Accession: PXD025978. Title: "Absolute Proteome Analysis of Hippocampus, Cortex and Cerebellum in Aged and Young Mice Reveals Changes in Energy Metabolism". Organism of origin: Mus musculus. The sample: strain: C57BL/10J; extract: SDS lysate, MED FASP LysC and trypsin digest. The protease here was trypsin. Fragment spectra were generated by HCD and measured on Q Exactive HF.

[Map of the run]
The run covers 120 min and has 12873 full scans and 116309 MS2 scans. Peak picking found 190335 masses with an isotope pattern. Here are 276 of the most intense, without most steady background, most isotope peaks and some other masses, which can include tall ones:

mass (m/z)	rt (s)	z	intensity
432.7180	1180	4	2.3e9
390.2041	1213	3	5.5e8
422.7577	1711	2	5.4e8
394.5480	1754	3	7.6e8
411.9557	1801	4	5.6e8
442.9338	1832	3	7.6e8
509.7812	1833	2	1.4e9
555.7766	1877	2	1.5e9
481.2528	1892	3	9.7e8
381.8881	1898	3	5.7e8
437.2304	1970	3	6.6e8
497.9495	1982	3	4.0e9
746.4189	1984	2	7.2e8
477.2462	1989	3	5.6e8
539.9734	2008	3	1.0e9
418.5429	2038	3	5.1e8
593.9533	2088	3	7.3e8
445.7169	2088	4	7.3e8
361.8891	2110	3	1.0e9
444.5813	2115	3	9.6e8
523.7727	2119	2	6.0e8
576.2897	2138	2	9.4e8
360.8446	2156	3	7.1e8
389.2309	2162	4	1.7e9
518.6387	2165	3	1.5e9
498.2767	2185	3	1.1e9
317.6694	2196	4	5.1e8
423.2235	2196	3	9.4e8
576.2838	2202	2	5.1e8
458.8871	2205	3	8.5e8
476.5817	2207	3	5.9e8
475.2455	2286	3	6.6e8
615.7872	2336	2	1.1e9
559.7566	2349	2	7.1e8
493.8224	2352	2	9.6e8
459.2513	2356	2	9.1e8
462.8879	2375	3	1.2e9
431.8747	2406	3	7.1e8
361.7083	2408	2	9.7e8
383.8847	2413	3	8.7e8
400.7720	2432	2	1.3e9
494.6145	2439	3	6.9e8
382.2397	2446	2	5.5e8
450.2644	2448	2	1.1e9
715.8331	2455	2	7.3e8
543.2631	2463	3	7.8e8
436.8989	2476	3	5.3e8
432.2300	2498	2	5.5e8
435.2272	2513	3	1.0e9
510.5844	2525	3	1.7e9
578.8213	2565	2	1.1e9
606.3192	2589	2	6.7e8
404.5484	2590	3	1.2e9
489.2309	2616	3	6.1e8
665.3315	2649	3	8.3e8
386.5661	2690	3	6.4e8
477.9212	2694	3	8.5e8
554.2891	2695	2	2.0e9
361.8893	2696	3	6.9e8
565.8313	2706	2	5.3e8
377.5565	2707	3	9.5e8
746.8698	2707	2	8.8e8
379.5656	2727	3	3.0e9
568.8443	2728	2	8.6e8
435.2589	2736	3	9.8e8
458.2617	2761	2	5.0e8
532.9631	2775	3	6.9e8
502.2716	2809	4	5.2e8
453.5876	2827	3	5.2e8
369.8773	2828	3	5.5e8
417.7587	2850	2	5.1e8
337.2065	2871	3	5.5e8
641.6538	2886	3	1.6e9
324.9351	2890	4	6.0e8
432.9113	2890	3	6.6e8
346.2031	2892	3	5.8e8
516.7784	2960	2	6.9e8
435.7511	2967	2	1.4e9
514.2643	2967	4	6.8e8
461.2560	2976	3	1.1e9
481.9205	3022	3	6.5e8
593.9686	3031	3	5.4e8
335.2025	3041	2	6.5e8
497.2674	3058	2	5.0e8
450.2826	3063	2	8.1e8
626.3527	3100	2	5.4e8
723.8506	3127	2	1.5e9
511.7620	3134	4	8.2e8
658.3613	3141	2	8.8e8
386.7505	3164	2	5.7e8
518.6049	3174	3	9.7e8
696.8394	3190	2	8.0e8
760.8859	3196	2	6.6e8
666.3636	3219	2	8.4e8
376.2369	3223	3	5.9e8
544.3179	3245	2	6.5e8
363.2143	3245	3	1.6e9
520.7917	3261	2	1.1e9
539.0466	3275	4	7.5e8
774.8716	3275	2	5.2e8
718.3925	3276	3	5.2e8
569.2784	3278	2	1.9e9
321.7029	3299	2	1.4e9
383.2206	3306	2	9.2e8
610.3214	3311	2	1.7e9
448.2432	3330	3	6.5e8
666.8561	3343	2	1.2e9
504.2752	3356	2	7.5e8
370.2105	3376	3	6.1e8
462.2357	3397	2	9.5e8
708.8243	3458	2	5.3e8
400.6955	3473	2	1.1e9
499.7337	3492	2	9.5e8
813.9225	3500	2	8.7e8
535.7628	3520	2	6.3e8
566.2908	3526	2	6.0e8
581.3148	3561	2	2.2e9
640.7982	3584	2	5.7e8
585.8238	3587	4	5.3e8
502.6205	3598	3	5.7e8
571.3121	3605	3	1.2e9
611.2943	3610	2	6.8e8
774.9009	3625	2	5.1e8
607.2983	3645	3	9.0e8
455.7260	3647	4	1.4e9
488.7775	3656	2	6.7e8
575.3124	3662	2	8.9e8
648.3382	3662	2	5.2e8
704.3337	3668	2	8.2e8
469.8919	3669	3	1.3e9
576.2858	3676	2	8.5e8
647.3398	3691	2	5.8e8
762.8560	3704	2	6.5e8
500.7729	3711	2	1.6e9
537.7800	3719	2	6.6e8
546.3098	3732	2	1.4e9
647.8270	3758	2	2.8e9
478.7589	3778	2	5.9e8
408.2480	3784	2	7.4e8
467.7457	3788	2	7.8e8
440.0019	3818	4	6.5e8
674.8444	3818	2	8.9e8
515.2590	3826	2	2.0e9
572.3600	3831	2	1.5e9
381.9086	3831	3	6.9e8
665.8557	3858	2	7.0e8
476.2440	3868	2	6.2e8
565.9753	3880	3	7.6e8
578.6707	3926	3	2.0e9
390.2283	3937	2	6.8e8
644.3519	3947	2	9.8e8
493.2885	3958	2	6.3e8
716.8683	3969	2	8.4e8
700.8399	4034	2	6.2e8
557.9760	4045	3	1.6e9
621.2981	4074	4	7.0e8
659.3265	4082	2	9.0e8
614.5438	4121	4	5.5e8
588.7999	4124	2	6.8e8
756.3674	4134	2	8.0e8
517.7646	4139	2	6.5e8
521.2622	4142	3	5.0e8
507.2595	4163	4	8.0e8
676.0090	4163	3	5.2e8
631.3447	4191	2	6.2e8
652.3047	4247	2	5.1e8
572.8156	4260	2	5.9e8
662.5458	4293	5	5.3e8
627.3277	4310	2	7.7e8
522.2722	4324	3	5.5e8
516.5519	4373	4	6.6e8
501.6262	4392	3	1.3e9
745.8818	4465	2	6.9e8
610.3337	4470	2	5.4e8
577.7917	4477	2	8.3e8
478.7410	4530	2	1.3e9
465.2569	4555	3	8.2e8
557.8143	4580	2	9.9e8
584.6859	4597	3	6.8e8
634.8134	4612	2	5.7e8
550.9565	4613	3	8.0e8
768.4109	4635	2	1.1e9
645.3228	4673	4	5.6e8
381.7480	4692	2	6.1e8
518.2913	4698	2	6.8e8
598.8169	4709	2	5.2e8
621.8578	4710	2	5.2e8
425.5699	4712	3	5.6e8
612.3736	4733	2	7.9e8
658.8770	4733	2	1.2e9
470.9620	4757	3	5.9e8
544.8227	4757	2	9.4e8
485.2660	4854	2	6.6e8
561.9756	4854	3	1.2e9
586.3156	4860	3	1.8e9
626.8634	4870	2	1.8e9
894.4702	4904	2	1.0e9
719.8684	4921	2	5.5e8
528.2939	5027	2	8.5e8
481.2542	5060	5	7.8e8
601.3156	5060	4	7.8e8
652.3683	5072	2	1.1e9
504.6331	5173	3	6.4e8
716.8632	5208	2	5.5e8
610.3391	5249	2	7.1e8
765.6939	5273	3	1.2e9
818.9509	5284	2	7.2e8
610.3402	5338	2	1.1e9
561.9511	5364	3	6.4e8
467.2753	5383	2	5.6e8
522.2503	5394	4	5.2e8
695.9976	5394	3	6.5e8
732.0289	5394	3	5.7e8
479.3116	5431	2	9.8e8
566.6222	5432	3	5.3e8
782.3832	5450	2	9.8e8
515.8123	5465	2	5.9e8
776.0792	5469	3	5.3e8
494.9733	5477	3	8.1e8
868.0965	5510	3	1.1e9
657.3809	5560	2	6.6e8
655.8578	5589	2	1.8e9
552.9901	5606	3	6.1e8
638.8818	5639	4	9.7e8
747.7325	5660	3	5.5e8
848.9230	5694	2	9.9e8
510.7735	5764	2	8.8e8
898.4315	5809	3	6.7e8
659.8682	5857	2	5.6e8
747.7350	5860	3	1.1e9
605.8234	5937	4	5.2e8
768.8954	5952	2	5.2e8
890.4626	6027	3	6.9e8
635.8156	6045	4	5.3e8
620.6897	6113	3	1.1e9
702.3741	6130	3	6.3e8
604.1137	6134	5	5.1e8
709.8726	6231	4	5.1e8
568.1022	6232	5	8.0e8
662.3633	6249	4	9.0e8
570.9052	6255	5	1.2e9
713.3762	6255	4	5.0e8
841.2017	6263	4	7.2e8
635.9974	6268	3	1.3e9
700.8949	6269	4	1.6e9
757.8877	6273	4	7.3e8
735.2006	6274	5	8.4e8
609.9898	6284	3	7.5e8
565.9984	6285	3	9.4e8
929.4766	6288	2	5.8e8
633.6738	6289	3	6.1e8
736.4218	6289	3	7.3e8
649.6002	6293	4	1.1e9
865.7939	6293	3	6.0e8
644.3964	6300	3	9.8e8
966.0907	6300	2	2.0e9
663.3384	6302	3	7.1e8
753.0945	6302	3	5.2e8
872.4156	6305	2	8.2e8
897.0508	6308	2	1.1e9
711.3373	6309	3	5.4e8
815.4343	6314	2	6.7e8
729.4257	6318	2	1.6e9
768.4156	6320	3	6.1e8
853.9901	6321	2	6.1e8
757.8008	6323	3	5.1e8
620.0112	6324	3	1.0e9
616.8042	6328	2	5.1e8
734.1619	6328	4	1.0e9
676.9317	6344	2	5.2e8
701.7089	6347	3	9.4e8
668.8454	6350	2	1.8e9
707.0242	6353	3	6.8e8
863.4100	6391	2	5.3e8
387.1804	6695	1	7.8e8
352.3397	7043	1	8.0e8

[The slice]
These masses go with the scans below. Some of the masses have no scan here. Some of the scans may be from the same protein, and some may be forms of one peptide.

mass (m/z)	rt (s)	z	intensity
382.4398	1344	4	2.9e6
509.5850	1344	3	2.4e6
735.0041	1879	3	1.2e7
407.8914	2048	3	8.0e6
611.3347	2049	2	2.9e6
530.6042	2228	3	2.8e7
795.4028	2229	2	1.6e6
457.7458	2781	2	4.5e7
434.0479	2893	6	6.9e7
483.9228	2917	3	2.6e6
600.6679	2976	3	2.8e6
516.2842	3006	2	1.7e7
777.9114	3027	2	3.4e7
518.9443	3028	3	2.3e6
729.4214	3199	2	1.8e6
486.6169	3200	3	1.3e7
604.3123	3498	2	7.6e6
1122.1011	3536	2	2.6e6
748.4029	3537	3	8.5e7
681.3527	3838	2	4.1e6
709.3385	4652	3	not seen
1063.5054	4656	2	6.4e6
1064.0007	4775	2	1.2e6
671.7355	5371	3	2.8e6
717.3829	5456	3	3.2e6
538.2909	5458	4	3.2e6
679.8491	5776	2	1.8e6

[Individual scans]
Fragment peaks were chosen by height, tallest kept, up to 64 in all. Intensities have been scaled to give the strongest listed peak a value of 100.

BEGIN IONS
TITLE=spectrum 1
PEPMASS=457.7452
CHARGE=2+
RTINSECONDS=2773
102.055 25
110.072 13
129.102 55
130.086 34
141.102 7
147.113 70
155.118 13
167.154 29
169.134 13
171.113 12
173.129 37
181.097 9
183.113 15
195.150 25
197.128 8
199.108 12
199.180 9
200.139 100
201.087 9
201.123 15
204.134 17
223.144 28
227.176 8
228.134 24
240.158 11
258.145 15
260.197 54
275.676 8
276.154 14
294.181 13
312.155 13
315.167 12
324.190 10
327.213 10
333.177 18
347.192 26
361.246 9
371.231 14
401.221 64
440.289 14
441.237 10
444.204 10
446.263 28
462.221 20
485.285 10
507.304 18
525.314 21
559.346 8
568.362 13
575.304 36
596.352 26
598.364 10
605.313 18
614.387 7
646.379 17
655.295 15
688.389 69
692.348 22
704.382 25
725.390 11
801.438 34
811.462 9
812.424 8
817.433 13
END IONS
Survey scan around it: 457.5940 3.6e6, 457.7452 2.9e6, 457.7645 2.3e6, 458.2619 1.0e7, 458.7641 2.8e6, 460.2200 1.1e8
Rank 1: PEIEGEIK
Confidence: 0.99
Alternatives: none close
Protein: Microtubule-associated protein 4 (Map4, P27546)
Explained peaks:
102.06: Imm-E
129.10: y1-H2O
130.09: y1-NH3
147.11: y1
199.11: a2
260.20: y2
371.23: y3-H2O
446.26: y4
575.30: y5
655.30: b6
688.39: y6
817.43: y7

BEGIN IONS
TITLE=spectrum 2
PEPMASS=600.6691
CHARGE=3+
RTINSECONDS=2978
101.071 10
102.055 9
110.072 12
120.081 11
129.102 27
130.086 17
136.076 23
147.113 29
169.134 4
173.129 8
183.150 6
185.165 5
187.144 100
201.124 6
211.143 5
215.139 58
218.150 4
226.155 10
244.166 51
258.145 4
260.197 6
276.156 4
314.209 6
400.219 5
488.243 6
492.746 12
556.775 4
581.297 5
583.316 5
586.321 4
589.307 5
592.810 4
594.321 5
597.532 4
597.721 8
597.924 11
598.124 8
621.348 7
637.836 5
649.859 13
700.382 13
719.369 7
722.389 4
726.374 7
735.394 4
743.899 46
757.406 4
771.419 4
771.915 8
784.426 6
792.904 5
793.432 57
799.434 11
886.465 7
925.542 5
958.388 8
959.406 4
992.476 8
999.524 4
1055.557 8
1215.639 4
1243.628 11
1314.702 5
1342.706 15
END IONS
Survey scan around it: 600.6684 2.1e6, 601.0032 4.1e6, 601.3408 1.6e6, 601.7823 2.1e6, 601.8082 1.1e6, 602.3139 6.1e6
Rank 1: TLVSTGPSSRSPATTLPK
Confidence: 0.99
Alternatives: none close
Protein: Microtubule-associated protein 4 (Map4, P27546)
Explained peaks:
129.10: y1-H2O
130.09: y1-NH3
147.11: y1
183.15: LP-CO internal
187.14: a2
211.14: LP internal
215.14: b2
226.16: y2-H2O
244.17: y2
314.21: b3
621.35: y12++
649.86: y13++
700.38: y14++
743.90: y15++
784.43: y16-H2O++
793.43: y16++
1055.56: b11-H2O
1314.70: a14
1342.71: b14

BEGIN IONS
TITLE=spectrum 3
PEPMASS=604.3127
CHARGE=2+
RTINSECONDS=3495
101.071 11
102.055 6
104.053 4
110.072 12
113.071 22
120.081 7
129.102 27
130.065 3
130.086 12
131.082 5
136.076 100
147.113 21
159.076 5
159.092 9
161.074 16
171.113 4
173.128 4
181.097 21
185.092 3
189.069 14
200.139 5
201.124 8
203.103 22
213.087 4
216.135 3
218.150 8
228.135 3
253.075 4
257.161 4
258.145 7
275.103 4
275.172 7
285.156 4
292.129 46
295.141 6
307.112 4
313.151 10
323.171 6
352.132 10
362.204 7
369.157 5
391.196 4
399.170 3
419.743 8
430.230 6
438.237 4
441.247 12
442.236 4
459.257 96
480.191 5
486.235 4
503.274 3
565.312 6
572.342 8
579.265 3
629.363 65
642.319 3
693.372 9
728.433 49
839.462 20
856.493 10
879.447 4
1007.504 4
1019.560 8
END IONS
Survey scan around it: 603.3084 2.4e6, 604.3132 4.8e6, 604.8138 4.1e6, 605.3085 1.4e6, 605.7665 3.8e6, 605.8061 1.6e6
Rank 1: GMYQVGLPSQK
Confidence: 0.99
Alternatives: none close
Protein: UDP-N-acetylhexosamine pyrophosphorylase-like protein 1 (Uap1l1, Q3TW96)
Explained peaks:
101.07: Imm-Q
104.05: Imm-M
129.10: y1-H2O
130.09: y1-NH3
136.08: Imm-Y
147.11: y1
161.07: a2
171.11: GL internal
185.09: PS internal
189.07: b2
200.14: QV-CO internal
228.14: QV internal
257.16: y2-H2O
258.15: y2-NH3
275.17: y2
285.16: QVG internal
292.13: YQ internal
295.14: PSQ-H2O internal
313.15: PSQ internal
352.13: b3
362.20: y3
391.20: YQV internal
419.74: y8-H2O++
441.25: y4-H2O
459.26: y4
480.19: b4
572.34: y5
579.27: b5
629.36: y6
728.43: y7
839.46: y8-NH3
856.49: y8
1019.56: y9

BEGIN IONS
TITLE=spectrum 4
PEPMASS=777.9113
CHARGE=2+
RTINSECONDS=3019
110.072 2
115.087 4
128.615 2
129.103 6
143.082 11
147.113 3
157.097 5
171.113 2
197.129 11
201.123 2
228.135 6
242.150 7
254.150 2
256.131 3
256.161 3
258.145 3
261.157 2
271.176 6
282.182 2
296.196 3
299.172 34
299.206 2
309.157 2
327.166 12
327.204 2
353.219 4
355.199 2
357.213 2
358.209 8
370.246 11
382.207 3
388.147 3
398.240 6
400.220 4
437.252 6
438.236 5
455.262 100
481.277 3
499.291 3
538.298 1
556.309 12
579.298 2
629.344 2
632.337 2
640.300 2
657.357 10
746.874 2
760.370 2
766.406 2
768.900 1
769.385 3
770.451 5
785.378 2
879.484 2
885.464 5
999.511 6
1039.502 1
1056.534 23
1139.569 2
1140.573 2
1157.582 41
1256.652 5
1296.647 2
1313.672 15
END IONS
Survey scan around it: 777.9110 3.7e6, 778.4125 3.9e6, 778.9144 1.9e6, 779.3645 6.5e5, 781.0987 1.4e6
Rank 1: AAVGVTGNDITTPPNK
Confidence: 0.99
Alternatives: none close
Protein: Microtubule-associated protein 4 (Map4, P27546)
Explained peaks:
115.09: a2
129.10: y1-H2O
143.08: b2
147.11: y1
157.10: VG internal
171.11: AV internal
201.12: VT internal
228.14: AVG internal
242.15: b3
258.15: GVT internal
261.16: y2
271.18: a4
299.17: b4
309.16: PPN internal
327.20: AVGV internal
357.21: VGVT internal
358.21: y3
370.25: a5
388.15: TGND internal
398.24: b5
437.25: y4-H2O
438.24: y4-NH3
455.26: y4
481.28: b6-H2O
499.29: b6
538.30: b7-H2O
556.31: b7
579.30: y11++
657.36: y6
768.90: parent-H2O++
785.38: b9
885.46: y8
999.51: b11
1039.50: y10-NH3
1056.53: y10
1139.57: y11-H2O
1140.57: y11-H2O 13C
1157.58: y11
1256.65: y12
1296.65: y13-NH3
1313.67: y13

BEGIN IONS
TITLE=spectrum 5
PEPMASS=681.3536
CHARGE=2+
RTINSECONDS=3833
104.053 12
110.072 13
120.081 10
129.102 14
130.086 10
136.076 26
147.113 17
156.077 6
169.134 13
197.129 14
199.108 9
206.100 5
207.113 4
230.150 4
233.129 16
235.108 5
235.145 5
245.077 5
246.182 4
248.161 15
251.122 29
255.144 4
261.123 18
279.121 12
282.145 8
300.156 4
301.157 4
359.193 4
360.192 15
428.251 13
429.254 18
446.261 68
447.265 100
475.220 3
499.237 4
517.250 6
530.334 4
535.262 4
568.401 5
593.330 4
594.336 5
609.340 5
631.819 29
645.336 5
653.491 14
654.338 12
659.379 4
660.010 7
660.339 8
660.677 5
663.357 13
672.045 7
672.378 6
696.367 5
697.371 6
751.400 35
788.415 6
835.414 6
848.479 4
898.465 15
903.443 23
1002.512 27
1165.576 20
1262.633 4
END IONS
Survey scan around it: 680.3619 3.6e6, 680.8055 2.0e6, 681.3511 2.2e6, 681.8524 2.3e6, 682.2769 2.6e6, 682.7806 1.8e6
Rank 1: VPYVDEEGNLVK
Confidence: 0.99
Alternatives: none close
Protein: UDP-N-acetylhexosamine pyrophosphorylase-like protein 1 (Uap1l1, Q3TW96)
Explained peaks:
129.10: y1-H2O
130.09: y1-NH3
136.08: Imm-Y
147.11: y1
169.13: a2
197.13: b2
246.18: y2
360.19: b3
475.22: PYVD internal
530.33: y5
631.82: y11++
659.38: y6
788.42: y7
903.44: y8
1002.51: y9
1165.58: y10
1262.63: y11

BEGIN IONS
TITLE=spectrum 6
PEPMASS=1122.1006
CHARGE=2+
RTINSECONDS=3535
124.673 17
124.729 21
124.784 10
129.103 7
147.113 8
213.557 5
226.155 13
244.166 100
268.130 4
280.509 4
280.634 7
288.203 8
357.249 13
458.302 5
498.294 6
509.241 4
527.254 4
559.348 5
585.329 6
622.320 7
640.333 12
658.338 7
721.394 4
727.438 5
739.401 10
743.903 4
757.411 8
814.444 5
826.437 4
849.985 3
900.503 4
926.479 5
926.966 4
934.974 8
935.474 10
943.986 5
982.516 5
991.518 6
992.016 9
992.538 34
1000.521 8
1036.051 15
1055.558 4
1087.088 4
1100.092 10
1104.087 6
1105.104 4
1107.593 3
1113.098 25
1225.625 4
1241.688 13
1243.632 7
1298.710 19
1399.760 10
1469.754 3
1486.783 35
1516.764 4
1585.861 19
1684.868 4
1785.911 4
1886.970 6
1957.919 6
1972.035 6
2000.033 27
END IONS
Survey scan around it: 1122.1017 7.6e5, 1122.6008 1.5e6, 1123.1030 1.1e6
Compared with scan 2, this peptide measures about 443.20 Da heavier. The peaks in common include that scan's y1, y2 and y15++. Shifted by that mass: that scan's b2 to 658.34 (b7 here), b3 to 757.41 (b8 here), b14 to 1785.91 (b19 here).
Rank 1: ATSPSTLVSTGPSSRSPATTLPK
Confidence: 0.99
Alternatives: none close
Protein: Microtubule-associated protein 4 (Map4, P27546)
Explained peaks:
129.10: y1-H2O
147.11: y1
226.16: y2-H2O
244.17: y2
357.25: y3
458.30: y4
498.29: PSTLV internal
527.25: b6-H2O
559.35: y5
585.33: PSTLVS internal
640.33: b7-H2O
658.34: b7
727.44: y7
739.40: b8-H2O
743.90: y15++
757.41: b8
826.44: b9-H2O
849.99: y17++
900.50: y18++
934.97: b20-H2O++
935.47: b20-NH3++
943.99: b20++
991.52: b21-H2O++
992.02: b21-NH3++
992.54: y20++
1000.52: b21++
1036.05: y21++
1113.10: parent-H2O++
1241.69: y12
1298.71: y13
1399.76: y14
1469.75: y15-NH3
1486.78: y15
1516.76: b16
1585.86: y16
1684.87: b18
1785.91: b19
1886.97: b20
1972.04: a21
2000.03: b21

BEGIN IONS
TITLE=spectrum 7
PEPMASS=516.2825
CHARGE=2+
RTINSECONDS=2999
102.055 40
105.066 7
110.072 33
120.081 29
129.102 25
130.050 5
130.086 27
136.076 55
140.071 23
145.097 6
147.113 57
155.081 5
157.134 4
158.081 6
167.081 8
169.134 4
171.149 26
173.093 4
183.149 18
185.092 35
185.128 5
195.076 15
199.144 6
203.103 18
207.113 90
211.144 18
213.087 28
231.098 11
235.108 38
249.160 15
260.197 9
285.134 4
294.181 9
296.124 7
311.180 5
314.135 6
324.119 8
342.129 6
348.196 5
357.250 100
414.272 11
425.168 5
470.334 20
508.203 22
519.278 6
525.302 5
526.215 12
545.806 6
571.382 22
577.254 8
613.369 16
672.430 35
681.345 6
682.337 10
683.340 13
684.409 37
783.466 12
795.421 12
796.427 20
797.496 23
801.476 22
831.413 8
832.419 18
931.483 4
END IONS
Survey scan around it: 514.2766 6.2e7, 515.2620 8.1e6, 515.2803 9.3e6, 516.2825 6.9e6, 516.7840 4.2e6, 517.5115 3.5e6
Rank 1: ETETTLPIK
Confidence: 0.90
Alternatives: none close
Protein: Microtubule-associated protein 4 (Map4, P27546)
Explained peaks:
102.06: a1
129.10: y1-H2O
130.09: y1-NH3
147.11: y1
203.10: a2
213.09: b2-H2O
231.10: b2
260.20: y2
342.13: b3-H2O
357.25: y3
470.33: y4
571.38: y5
672.43: y6
783.47: y7-H2O
801.48: y7

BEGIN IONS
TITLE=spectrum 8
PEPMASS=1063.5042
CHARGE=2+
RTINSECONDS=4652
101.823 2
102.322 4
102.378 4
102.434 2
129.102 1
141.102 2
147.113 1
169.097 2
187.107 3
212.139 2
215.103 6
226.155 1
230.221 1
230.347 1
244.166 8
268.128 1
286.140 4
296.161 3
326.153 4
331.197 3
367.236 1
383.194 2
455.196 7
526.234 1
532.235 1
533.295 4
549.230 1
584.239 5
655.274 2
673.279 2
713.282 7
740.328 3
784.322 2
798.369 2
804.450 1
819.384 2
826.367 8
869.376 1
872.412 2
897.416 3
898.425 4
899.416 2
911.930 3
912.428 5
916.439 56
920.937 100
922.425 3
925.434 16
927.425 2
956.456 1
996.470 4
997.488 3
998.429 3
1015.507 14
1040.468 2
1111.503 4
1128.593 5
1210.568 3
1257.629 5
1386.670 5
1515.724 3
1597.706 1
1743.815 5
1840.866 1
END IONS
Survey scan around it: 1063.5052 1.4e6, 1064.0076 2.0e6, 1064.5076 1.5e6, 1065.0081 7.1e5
Rank 1: DVAPPMEEEIVPGNDTTSPK
Confidence: 0.99
Alternatives: none close
Protein: Microtubule-associated protein 4 (Map4, P27546)
Explained peaks:
129.10: y1-H2O
141.10: AP-CO internal
147.11: y1
169.10: AP internal
187.11: a2
215.10: b2
226.16: y2-H2O
244.17: y2
268.13: b3-H2O
286.14: b3
326.15: PPM internal
331.20: y3
367.24: IVPG internal
383.19: b4
455.20: PPME internal
533.30: y5
584.24: PPMEE internal
713.28: PPMEEE internal
740.33: b7
819.38: y8
869.38: b8
872.41: y16++
898.43: y9-H2O
899.42: y9-NH3
911.93: y17-H2O++
912.43: y17-NH3++
916.44: y9
920.94: y17++
956.46: y18++
997.49: y10-H2O
998.43: b9
1015.51: y10
1111.50: b10
1128.59: y11
1210.57: b11
1257.63: y12
1386.67: y13
1515.72: y14
1743.82: y16
1840.87: y17

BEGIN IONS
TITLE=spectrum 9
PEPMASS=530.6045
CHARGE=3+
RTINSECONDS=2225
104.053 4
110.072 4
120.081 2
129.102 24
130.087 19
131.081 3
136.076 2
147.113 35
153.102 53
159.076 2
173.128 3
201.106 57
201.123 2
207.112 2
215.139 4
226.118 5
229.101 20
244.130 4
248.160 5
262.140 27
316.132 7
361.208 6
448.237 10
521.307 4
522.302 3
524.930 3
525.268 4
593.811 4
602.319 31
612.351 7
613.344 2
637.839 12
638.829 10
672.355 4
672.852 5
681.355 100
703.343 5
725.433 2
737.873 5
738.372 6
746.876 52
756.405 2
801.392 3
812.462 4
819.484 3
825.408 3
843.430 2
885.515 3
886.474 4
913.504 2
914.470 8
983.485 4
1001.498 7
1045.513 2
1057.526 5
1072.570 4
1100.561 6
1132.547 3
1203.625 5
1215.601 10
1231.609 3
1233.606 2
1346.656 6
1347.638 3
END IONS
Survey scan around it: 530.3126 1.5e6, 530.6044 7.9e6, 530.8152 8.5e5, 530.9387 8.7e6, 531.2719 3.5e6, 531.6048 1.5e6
Rank 1: PMSAPSRSSGALSVDK
Confidence: 0.99
Alternatives: none close
Protein: Microtubule-associated protein 4 (Map4, P27546)
Explained peaks:
104.05: Imm-M
129.10: y1-H2O
130.09: y1-NH3
131.08: SA-CO internal
147.11: y1
159.08: SA internal
173.13: LS-CO internal
201.11: a2
201.12: LS internal
229.10: b2
244.13: y2-H2O
262.14: y2
316.13: b3
361.21: y3
448.24: y4
524.93: parent-NH3+++
525.27: parent-NH3+++ 13C
593.81: y12-NH3++
602.32: y12++
637.84: y13++
672.36: y7-NH3
681.36: y14++
737.87: y15-H2O++
738.37: y15-H2O++ 13C
746.88: y15++
1203.63: y12

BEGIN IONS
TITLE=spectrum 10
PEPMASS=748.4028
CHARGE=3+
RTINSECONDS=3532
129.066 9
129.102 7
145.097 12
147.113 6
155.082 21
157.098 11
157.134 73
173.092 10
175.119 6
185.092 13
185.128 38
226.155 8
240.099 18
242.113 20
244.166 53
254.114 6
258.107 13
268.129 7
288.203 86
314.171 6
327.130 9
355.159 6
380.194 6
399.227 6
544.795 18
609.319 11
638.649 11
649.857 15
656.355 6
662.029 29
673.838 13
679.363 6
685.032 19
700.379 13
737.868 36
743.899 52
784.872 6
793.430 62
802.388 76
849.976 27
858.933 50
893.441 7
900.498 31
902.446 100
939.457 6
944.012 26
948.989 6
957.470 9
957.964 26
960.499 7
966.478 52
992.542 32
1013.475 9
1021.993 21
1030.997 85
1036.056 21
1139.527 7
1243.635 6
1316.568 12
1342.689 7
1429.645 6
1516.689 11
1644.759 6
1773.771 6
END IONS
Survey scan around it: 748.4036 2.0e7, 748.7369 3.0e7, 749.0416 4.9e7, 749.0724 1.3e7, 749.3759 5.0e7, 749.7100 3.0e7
The same neutral mass as scan 6, in a different charge state and at about the same time. The peaks in common include scan 6's y1, y2, y15++, y17++, y18++, y20++ and y21++.
Rank 1: ATSPSTLVSTGPSSRSPATTLPK
Confidence: 0.99
Alternatives: none close
Protein: Microtubule-associated protein 4 (Map4, P27546)
Explained peaks:
129.10: y1-H2O
145.10: a2
147.11: y1
155.08: b2-H2O
173.09: b2
226.16: y2-H2O
242.11: b3-H2O
244.17: y2
399.23: y8-NH3++
649.86: y13++
662.03: y20+++
700.38: y14++
743.90: y15++
793.43: y16++
849.98: y17++
900.50: y18++
944.01: y19++
992.54: y20++
1036.06: y21++

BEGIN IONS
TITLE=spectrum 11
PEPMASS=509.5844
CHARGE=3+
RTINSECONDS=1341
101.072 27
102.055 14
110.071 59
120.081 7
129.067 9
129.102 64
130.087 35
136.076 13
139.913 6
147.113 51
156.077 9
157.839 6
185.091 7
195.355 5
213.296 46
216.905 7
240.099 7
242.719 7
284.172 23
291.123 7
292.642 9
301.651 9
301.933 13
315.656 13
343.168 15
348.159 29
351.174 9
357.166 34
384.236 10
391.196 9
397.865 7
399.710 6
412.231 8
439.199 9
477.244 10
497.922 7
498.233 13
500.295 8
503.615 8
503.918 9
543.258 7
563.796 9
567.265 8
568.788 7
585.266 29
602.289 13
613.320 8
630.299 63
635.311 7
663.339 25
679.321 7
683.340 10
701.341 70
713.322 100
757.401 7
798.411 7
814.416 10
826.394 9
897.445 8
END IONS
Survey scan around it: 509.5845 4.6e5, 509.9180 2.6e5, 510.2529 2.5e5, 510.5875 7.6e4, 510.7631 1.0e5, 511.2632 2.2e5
Rank 1: PREDSQLASMQHK
Confidence: 0.99
Alternatives: none close
Protein: Microtubule-associated protein 4 (Map4, P27546)
Explained peaks:
101.07: Imm-Q
102.06: Imm-E
110.07: Imm-H
129.10: y1-H2O
130.09: y1-NH3
147.11: y1
284.17: y2
315.66: y5++
348.16: b6-H2O++
351.17: y6++
357.17: b6++
412.23: y3
498.23: b4
585.27: b5
630.30: y5
683.34: y6-H2O
701.34: y6
713.32: b6
814.42: y7
897.45: b8

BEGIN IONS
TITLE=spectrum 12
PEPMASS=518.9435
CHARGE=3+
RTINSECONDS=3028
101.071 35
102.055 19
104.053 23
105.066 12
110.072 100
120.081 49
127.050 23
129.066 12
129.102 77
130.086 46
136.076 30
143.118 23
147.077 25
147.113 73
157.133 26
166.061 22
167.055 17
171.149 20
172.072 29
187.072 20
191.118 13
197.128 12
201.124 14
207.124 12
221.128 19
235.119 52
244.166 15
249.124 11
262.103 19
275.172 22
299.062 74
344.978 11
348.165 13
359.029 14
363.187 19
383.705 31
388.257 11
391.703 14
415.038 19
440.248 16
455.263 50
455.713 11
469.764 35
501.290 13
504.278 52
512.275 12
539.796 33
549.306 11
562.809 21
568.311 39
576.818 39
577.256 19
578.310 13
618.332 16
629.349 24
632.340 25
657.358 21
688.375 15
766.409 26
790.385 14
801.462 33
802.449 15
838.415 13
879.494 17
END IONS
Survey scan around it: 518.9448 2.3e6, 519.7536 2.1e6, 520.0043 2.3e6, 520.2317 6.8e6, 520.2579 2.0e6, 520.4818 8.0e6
The same neutral mass as scan 4, at another charge and at about the same time. Shared peaks include that scan's y1, y4 and y6.
Rank 1: AAVGVTGNDITTPPNK
Confidence: 0.60
Alternatives: none close
Protein: Microtubule-associated protein 4 (Map4, P27546), if the peptide is right
Explained peaks:
129.10: y1-H2O
130.09: y1-NH3
147.11: y1
455.26: y4
657.36: y6

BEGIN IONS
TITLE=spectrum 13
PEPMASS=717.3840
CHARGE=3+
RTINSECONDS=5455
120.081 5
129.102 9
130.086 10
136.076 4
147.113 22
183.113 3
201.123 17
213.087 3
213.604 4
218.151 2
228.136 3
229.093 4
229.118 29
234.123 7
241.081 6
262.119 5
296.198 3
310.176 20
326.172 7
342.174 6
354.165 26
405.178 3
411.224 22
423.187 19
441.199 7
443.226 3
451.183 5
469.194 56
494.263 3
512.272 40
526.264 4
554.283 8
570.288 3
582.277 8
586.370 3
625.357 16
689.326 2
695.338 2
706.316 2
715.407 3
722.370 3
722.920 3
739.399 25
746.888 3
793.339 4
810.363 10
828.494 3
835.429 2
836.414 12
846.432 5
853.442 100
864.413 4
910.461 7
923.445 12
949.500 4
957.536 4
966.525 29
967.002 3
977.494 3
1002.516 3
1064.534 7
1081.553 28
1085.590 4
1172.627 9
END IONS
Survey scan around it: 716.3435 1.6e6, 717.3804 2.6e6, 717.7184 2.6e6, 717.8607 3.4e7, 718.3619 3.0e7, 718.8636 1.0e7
Rank 1: RADTFDLQRIGFAAEQLAK
Confidence: 0.90
Alternatives: none close
Protein: Dolichyl-diphosphooligosaccharide--protein glycosyltransferase subunit TUSC3 (Tusc3, Q8BTV1)
Explained peaks:
120.08: Imm-F
129.10: y1-H2O
130.09: y1-NH3
147.11: y1
201.12: y2-NH3
218.15: y2
706.32: b6
722.92: y13++
846.43: b15++
910.46: b16++
967.00: b17++
1002.52: b18++

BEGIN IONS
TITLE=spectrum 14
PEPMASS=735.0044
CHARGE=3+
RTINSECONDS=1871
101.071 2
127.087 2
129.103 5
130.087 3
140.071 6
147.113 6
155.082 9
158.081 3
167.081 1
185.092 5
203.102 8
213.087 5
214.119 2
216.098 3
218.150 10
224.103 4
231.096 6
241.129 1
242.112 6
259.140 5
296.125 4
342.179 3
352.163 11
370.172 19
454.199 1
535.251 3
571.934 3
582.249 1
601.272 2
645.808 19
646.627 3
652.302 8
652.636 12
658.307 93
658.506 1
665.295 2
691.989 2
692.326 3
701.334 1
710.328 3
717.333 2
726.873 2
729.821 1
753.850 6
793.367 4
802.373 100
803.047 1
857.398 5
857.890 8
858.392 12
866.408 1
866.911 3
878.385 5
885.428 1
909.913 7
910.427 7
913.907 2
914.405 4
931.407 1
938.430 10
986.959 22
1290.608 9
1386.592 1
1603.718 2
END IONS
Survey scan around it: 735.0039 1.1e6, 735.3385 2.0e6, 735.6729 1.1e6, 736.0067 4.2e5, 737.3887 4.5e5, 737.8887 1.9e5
Rank 1: ETPGSQPSEPCSGVSRQEEAK
Confidence: 0.99
Alternatives: none close
Protein: Microtubule-associated protein 4 (Map4, P27546)
Explained peaks:
101.07: Imm-Q
127.09: PG-CO internal
129.10: y1-H2O
130.09: y1-NH3
147.11: y1
155.08: PG internal
167.08: PS-H2O internal
185.09: PS internal
203.10: a2
213.09: b2-H2O
216.10: SQ internal
218.15: y2
224.10: PGS-H2O internal
231.10: b2
242.11: PGS internal
370.17: PGSQ internal
454.20: b5-H2O
582.25: b6-H2O
645.81: y12++
658.31: y19+++
691.99: y20+++
692.33: y20+++ 13C
701.33: y13-H2O++
710.33: y13++
753.85: y14++
793.37: y15-H2O++
802.37: y15++
857.40: y16-H2O++
857.89: y16-NH3++
858.39: y16-NH3++ 13C
866.41: y16++
909.91: y17++
938.43: y18++
986.96: y19++
1290.61: y12
1603.72: y15

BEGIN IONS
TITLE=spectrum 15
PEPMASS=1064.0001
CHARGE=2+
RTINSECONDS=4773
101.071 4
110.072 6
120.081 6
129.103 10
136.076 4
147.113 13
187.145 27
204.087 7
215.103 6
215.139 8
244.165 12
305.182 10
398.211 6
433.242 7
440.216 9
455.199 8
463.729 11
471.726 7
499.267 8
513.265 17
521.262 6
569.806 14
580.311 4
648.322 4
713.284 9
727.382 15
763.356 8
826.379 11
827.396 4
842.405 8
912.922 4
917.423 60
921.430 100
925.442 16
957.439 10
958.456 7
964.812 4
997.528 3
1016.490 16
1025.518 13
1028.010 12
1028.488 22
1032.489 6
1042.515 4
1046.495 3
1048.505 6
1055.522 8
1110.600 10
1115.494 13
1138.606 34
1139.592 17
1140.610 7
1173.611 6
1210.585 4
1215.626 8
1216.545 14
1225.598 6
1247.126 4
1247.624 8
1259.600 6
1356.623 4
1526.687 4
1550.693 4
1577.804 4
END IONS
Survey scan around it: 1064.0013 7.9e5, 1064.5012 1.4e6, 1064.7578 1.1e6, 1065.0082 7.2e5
Against scan 8, the neutral mass is about 0.99 Da heavier. Recurring here: that scan's b2, b11, y1 and y2. Moved by the same mass, divided by the ion's charge: scan 8's y9 to 917.42, y10 to 1016.49, y17++ to 921.43.
Rank 1: DVAPPMEEEIVPGN(deam)DTTSPK
Confidence: 0.80
Alternatives: none close
Protein: Microtubule-associated protein 4 (Map4, P27546), if the peptide is right
Explained peaks:
129.10: y1-H2O
147.11: y1
215.10: b2
244.17: y2
455.20: PPME internal
648.32: y6
713.28: PPMEEE internal
763.36: y7
912.92: y17-NH3++
917.42: y9
921.43: y17++
1016.49: y10
1210.59: b11

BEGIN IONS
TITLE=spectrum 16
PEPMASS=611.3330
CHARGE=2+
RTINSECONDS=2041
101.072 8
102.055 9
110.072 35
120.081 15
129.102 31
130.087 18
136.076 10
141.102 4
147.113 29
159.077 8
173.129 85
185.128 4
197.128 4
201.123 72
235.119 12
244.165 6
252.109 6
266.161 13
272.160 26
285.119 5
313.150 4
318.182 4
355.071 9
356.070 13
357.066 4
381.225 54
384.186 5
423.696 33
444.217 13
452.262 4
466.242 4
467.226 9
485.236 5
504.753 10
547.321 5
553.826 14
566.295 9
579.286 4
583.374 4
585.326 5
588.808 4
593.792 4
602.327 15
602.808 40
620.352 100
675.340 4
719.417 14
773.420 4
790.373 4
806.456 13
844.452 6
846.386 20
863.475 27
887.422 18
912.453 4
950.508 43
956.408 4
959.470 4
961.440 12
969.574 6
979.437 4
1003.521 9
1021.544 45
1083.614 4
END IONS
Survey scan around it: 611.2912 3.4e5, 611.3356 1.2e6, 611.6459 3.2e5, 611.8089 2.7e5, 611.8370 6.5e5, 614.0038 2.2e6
Rank 1: SLASGSVPAAPHK
Confidence: 0.99
Alternatives: none close
Protein: Microtubule-associated protein 4 (Map4, P27546)
Explained peaks:
110.07: Imm-H
129.10: y1-H2O
130.09: y1-NH3
147.11: y1
159.08: AS internal
173.13: a2
185.13: LA internal
197.13: VP internal
201.12: b2
235.12: PH internal
244.17: a3
266.16: y2-H2O
272.16: b3
381.23: y3
452.26: y4
485.24: b6-H2O
602.33: parent-H2O++
620.35: y6
719.42: y7
806.46: y8
863.48: y9
950.51: y10
1021.54: y11

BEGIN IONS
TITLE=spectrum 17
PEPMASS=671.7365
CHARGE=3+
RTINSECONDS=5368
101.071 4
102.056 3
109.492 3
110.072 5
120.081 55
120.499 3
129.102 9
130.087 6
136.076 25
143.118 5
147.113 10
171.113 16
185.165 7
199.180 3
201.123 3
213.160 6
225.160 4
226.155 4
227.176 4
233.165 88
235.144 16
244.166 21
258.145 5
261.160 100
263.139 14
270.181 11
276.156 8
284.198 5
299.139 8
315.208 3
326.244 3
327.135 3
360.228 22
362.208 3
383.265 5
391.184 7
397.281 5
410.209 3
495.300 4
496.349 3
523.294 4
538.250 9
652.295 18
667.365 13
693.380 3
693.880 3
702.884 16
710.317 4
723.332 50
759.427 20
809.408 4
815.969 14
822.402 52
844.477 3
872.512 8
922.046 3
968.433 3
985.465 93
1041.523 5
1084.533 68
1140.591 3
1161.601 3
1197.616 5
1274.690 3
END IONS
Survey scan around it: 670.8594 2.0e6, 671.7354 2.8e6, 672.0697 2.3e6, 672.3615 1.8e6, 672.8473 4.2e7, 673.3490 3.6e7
Rank 1: VAVLLLAGGQGTRLGVTYPK
Confidence: 0.90
Alternatives: none close
Protein: UDP-N-acetylhexosamine pyrophosphorylase-like protein 1 (Uap1l1, Q3TW96)
Explained peaks:
101.07: Imm-Q
129.10: y1-H2O
130.09: y1-NH3
136.08: Imm-Y
143.12: a2
147.11: y1
171.11: b2
226.16: y2-H2O
244.17: y2
270.18: b3
383.27: b4
496.35: b5
667.37: y13++
693.88: y14-H2O++
702.88: y14++
759.43: y15++
815.97: y16++
872.51: y17++
922.05: y18++

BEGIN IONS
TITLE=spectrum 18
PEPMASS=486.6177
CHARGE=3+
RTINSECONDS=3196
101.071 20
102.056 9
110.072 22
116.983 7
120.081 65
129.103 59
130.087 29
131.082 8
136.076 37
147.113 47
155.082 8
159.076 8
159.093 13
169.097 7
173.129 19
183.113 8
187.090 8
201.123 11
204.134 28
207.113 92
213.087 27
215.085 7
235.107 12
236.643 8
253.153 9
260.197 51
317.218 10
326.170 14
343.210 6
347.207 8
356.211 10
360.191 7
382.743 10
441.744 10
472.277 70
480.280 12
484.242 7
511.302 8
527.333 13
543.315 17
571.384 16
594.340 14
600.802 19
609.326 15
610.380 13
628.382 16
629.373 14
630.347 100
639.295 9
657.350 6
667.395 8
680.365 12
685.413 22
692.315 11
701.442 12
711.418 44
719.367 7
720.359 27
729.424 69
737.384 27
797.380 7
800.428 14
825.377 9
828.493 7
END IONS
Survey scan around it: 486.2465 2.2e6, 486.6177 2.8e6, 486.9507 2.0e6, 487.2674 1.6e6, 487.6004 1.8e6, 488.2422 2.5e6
Rank 1: VSRLATTVSAPDLK
Confidence: 0.99
Alternatives: none close
Protein: Microtubule-associated protein 4 (Map4, P27546)
Explained peaks:
129.10: y1-H2O
130.09: y1-NH3
147.11: y1
169.10: b2-H2O
236.64: y4++
260.20: y2
326.17: PDL internal
343.21: b3
356.21: b7-H2O++
472.28: y4
527.33: b5
543.32: y5
628.38: b6
630.35: y6
711.42: b7-H2O
729.42: b7
828.49: b8

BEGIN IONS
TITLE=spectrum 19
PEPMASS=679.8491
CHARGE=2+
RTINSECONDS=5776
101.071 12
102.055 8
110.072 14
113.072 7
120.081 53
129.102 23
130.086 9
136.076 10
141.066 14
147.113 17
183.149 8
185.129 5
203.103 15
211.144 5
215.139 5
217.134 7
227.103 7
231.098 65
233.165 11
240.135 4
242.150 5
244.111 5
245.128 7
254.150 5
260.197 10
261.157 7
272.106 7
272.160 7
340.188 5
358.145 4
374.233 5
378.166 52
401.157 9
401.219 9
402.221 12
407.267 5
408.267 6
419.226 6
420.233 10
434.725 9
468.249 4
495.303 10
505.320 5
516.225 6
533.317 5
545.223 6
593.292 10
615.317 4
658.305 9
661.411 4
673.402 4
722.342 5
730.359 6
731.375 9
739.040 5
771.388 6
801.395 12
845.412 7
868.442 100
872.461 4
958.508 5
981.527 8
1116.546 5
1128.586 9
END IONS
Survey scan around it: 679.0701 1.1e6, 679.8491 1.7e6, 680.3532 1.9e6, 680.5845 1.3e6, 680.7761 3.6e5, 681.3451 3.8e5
Rank 1: TEFIPLLDGDE(-h2o)K
Confidence: 0.65
Alternatives: TEFIPLLDGD(-h2o)EK (prob. 0.10); TEFIPLLD(-h2o)GDEK (prob. 0.10)
Protein: Microtubule-associated protein 4 (Map4, P27546)
Explained peaks (best match):
102.06: Imm-E
120.08: Imm-F
129.10: y1-H2O
130.09: y1-NH3
147.11: y1
183.15: IP-CO internal
203.10: a2
211.14: IP internal
231.10: b2
240.14: y2-H2O
378.17: b3
434.73: y8++
545.22: y5
658.31: y6
771.39: y7
868.44: y8
981.53: y9
1128.59: y10

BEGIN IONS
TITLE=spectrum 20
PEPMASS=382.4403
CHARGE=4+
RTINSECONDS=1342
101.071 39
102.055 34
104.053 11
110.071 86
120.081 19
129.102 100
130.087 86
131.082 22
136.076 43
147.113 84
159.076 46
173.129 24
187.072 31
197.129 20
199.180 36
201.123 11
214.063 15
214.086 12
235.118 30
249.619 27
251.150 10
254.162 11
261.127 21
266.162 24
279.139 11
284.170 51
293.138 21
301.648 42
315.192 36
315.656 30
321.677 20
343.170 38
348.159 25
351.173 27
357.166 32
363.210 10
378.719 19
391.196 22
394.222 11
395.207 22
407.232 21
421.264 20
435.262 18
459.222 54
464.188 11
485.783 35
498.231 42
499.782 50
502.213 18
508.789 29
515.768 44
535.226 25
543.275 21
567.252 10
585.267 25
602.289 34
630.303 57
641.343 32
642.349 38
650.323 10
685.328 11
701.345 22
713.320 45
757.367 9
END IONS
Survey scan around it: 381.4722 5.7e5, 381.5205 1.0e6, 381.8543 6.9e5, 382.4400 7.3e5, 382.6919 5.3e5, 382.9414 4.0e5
Same neutral mass as scan 11, at another charge and at about the same time. Recurring here: scan 11's b6, b6++, y1, y2, y5, y5++, y6 and y6++.
Rank 1: PREDSQLASMQHK
Confidence: 0.99
Alternatives: none close
Protein: Microtubule-associated protein 4 (Map4, P27546)
Explained peaks:
101.07: Imm-Q
102.06: Imm-E
104.05: Imm-M
110.07: Imm-H
129.10: y1-H2O
130.09: y1-NH3
147.11: y1
249.62: b4++
254.16: b2
266.16: y2-H2O
284.17: y2
293.14: b5++
315.66: y5++
348.16: b6-H2O++
351.17: y6++
357.17: b6++
394.22: y3-H2O
395.21: y3-NH3
498.23: b4
543.28: y4
567.25: b5-H2O
585.27: b5
630.30: y5
685.33: a6
701.35: y6
713.32: b6

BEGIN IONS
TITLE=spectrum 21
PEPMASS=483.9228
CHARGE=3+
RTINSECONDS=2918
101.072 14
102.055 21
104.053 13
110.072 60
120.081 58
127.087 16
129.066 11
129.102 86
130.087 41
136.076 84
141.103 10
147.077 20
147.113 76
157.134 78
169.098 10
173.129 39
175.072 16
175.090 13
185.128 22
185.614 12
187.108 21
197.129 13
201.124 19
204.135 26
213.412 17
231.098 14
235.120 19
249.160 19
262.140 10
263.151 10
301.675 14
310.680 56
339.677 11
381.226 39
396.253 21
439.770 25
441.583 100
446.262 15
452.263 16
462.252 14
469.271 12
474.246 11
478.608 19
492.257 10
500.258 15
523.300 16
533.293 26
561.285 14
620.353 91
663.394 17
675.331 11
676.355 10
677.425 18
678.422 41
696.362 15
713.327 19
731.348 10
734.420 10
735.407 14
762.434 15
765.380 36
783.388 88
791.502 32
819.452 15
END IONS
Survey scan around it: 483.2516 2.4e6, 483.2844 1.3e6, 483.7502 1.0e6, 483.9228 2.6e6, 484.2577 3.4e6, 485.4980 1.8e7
Against scan 16, this peptide measures about 228.10 Da heavier. Recurring here: scan 16's y1, y3, y4 and y6. Shifted by that mass: that scan's b3 to 500.26 (b5 here).
Rank 1: PMSLASGSVPAAPHK
Confidence: 0.99
Alternatives: none close
Protein: Microtubule-associated protein 4 (Map4, P27546)
Explained peaks:
104.05: Imm-M
110.07: Imm-H
129.10: y1-H2O
130.09: y1-NH3
147.11: y1
310.68: y6++
381.23: y3
452.26: y4
474.25: PAAPH internal
500.26: b5
523.30: y5
620.35: y6
713.33: b8-H2O
731.35: b8

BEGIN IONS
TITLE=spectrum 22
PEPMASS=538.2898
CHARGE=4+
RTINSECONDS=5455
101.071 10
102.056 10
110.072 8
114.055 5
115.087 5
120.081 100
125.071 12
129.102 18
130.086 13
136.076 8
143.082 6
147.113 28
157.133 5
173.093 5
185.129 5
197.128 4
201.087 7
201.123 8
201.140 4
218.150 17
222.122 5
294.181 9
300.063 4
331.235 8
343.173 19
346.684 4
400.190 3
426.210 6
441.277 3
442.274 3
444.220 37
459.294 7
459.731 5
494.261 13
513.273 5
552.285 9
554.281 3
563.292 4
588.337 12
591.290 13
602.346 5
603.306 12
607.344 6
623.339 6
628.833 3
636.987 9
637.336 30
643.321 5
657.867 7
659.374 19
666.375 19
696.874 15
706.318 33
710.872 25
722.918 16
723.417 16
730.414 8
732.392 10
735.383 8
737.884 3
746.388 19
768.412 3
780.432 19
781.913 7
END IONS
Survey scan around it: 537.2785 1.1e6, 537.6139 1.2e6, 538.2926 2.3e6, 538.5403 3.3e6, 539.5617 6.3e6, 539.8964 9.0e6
The same neutral mass as scan 13, at another charge and at about the same time. Recurring here: scan 13's b6, y1, y2 and y13++.
Rank 1: RADTFDLQRIGFAAEQLAK
Confidence: 0.99
Alternatives: none close
Protein: Dolichyl-diphosphooligosaccharide--protein glycosyltransferase subunit TUSC3 (Tusc3, Q8BTV1)
Explained peaks:
101.07: Imm-Q
102.06: Imm-E
115.09: AA-CO internal
120.08: Imm-F
129.10: y1-H2O
130.09: y1-NH3
143.08: AA internal
147.11: y1
157.13: LA-CO internal
173.09: AE-CO internal
185.13: LA internal
201.09: AE internal
201.12: y2-NH3
218.15: y2
331.24: y3
343.17: b3
426.21: b4-H2O
444.22: b4
459.29: y4
552.29: b9++
563.29: a5
588.34: y5
591.29: b5
602.35: y11++
637.34: b11++
657.87: y12-NH3++
659.37: y6
666.38: y12++
706.32: b6
710.87: b12++
722.92: y13++
723.42: y13++ 13C
730.41: y7
746.39: b13++
780.43: y14++
781.91: b14++

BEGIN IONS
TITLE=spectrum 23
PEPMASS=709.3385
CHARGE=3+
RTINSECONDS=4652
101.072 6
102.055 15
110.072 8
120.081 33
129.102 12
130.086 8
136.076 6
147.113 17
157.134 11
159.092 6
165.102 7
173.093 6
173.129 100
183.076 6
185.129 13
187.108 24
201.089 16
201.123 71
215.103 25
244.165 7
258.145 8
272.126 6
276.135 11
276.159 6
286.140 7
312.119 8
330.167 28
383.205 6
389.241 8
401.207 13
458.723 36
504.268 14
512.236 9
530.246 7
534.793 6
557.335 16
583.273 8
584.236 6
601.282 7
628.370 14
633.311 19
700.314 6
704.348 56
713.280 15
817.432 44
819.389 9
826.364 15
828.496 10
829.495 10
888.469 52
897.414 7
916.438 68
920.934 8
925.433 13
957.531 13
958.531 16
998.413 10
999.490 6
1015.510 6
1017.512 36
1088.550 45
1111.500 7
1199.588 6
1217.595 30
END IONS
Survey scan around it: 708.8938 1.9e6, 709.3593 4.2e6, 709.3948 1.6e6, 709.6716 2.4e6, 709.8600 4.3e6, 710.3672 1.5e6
Same neutral mass as scan 8, at another charge and at about the same time. Recurring here: scan 8's b9, b10, y1, y2, y8, y9, y10 and y17++.
Rank 1: DVAPPMEEEIVPGNDTTSPK
Confidence: 0.90
Alternatives: none close
Protein: Microtubule-associated protein 4 (Map4, P27546)
Explained peaks:
102.06: Imm-E
129.10: y1-H2O
130.09: y1-NH3
147.11: y1
187.11: a2
215.10: b2
244.17: y2
258.15: a3
286.14: b3
458.72: y9++
584.24: PPMEE internal
713.28: PPMEEE internal
819.39: y8
916.44: y9
920.93: y17++
998.41: b9
1015.51: y10
1111.50: b10
Probable second peptide in the scan: SLEAEALAEDIEK, charge 2, m/z 709.36; its peaks: b2 201.12, b3 330.17, y3 389.24, y4 504.27, b5 530.25, b6 601.28, y5 633.31, y6 704.35, y7 817.43, y8 888.47, y9 1017.51, y10 1088.55, y11 1217.60

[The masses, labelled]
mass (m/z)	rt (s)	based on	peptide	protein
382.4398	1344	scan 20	PREDSQLASMQHK	Map4
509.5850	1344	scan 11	PREDSQLASMQHK	Map4
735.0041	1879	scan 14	ETPGSQPSEPCSGVSRQEEAK	Map4
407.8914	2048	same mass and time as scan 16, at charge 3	SLASGSVPAAPHK	Map4
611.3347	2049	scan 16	SLASGSVPAAPHK	Map4
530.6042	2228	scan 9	PMSAPSRSSGALSVDK	Map4
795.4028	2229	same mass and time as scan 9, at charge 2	PMSAPSRSSGALSVDK	Map4
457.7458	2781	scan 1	PEIEGEIK	Map4
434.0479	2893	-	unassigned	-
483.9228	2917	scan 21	PMSLASGSVPAAPHK	Map4
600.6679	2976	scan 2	TLVSTGPSSRSPATTLPK	Map4
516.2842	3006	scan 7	ETETTLPIK	Map4
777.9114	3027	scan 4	AAVGVTGNDITTPPNK	Map4
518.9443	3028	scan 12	AAVGVTGNDITTPPNK (uncertain)	Map4, if the peptide is right
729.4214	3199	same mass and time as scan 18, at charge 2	VSRLATTVSAPDLK	Map4
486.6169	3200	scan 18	VSRLATTVSAPDLK	Map4
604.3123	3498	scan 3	GMYQVGLPSQK	Uap1l1
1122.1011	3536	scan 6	ATSPSTLVSTGPSSRSPATTLPK	Map4
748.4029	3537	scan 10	ATSPSTLVSTGPSSRSPATTLPK	Map4
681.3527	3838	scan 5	VPYVDEEGNLVK	Uap1l1
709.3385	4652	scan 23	DVAPPMEEEIVPGNDTTSPK	Map4
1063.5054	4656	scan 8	DVAPPMEEEIVPGNDTTSPK	Map4
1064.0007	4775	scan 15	DVAPPMEEEIVPGN(deam)DTTSPK (uncertain)	Map4, if the peptide is right
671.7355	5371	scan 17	VAVLLLAGGQGTRLGVTYPK	Uap1l1
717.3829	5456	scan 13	RADTFDLQRIGFAAEQLAK	Tusc3
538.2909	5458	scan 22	RADTFDLQRIGFAAEQLAK	Tusc3
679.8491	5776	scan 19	TEFIPLLDGDE(-h2o)K (site uncertain)	Map4

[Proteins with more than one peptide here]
- Scans 1, 2, 4, 6, 7, 8, 9, 10, 11, 14, 16, 18, 19, 20, 21 and 23: 13 peptides of Microtubule-associated protein 4 (Map4, P27546). These scans cover residues 15-22, 45-56, 328-356, 575-587, 626-662, 711-725, 783-805, 864-879 and 893-906 of its 1125 residues. Scans 12 and 15 may belong here too.
- Scans 3, 5 and 17: 3 peptides of UDP-N-acetylhexosamine pyrophosphorylase-like protein 1 (Uap1l1, Q3TW96). These scans cover residues 106-136 and 361-372 of its 507 residues.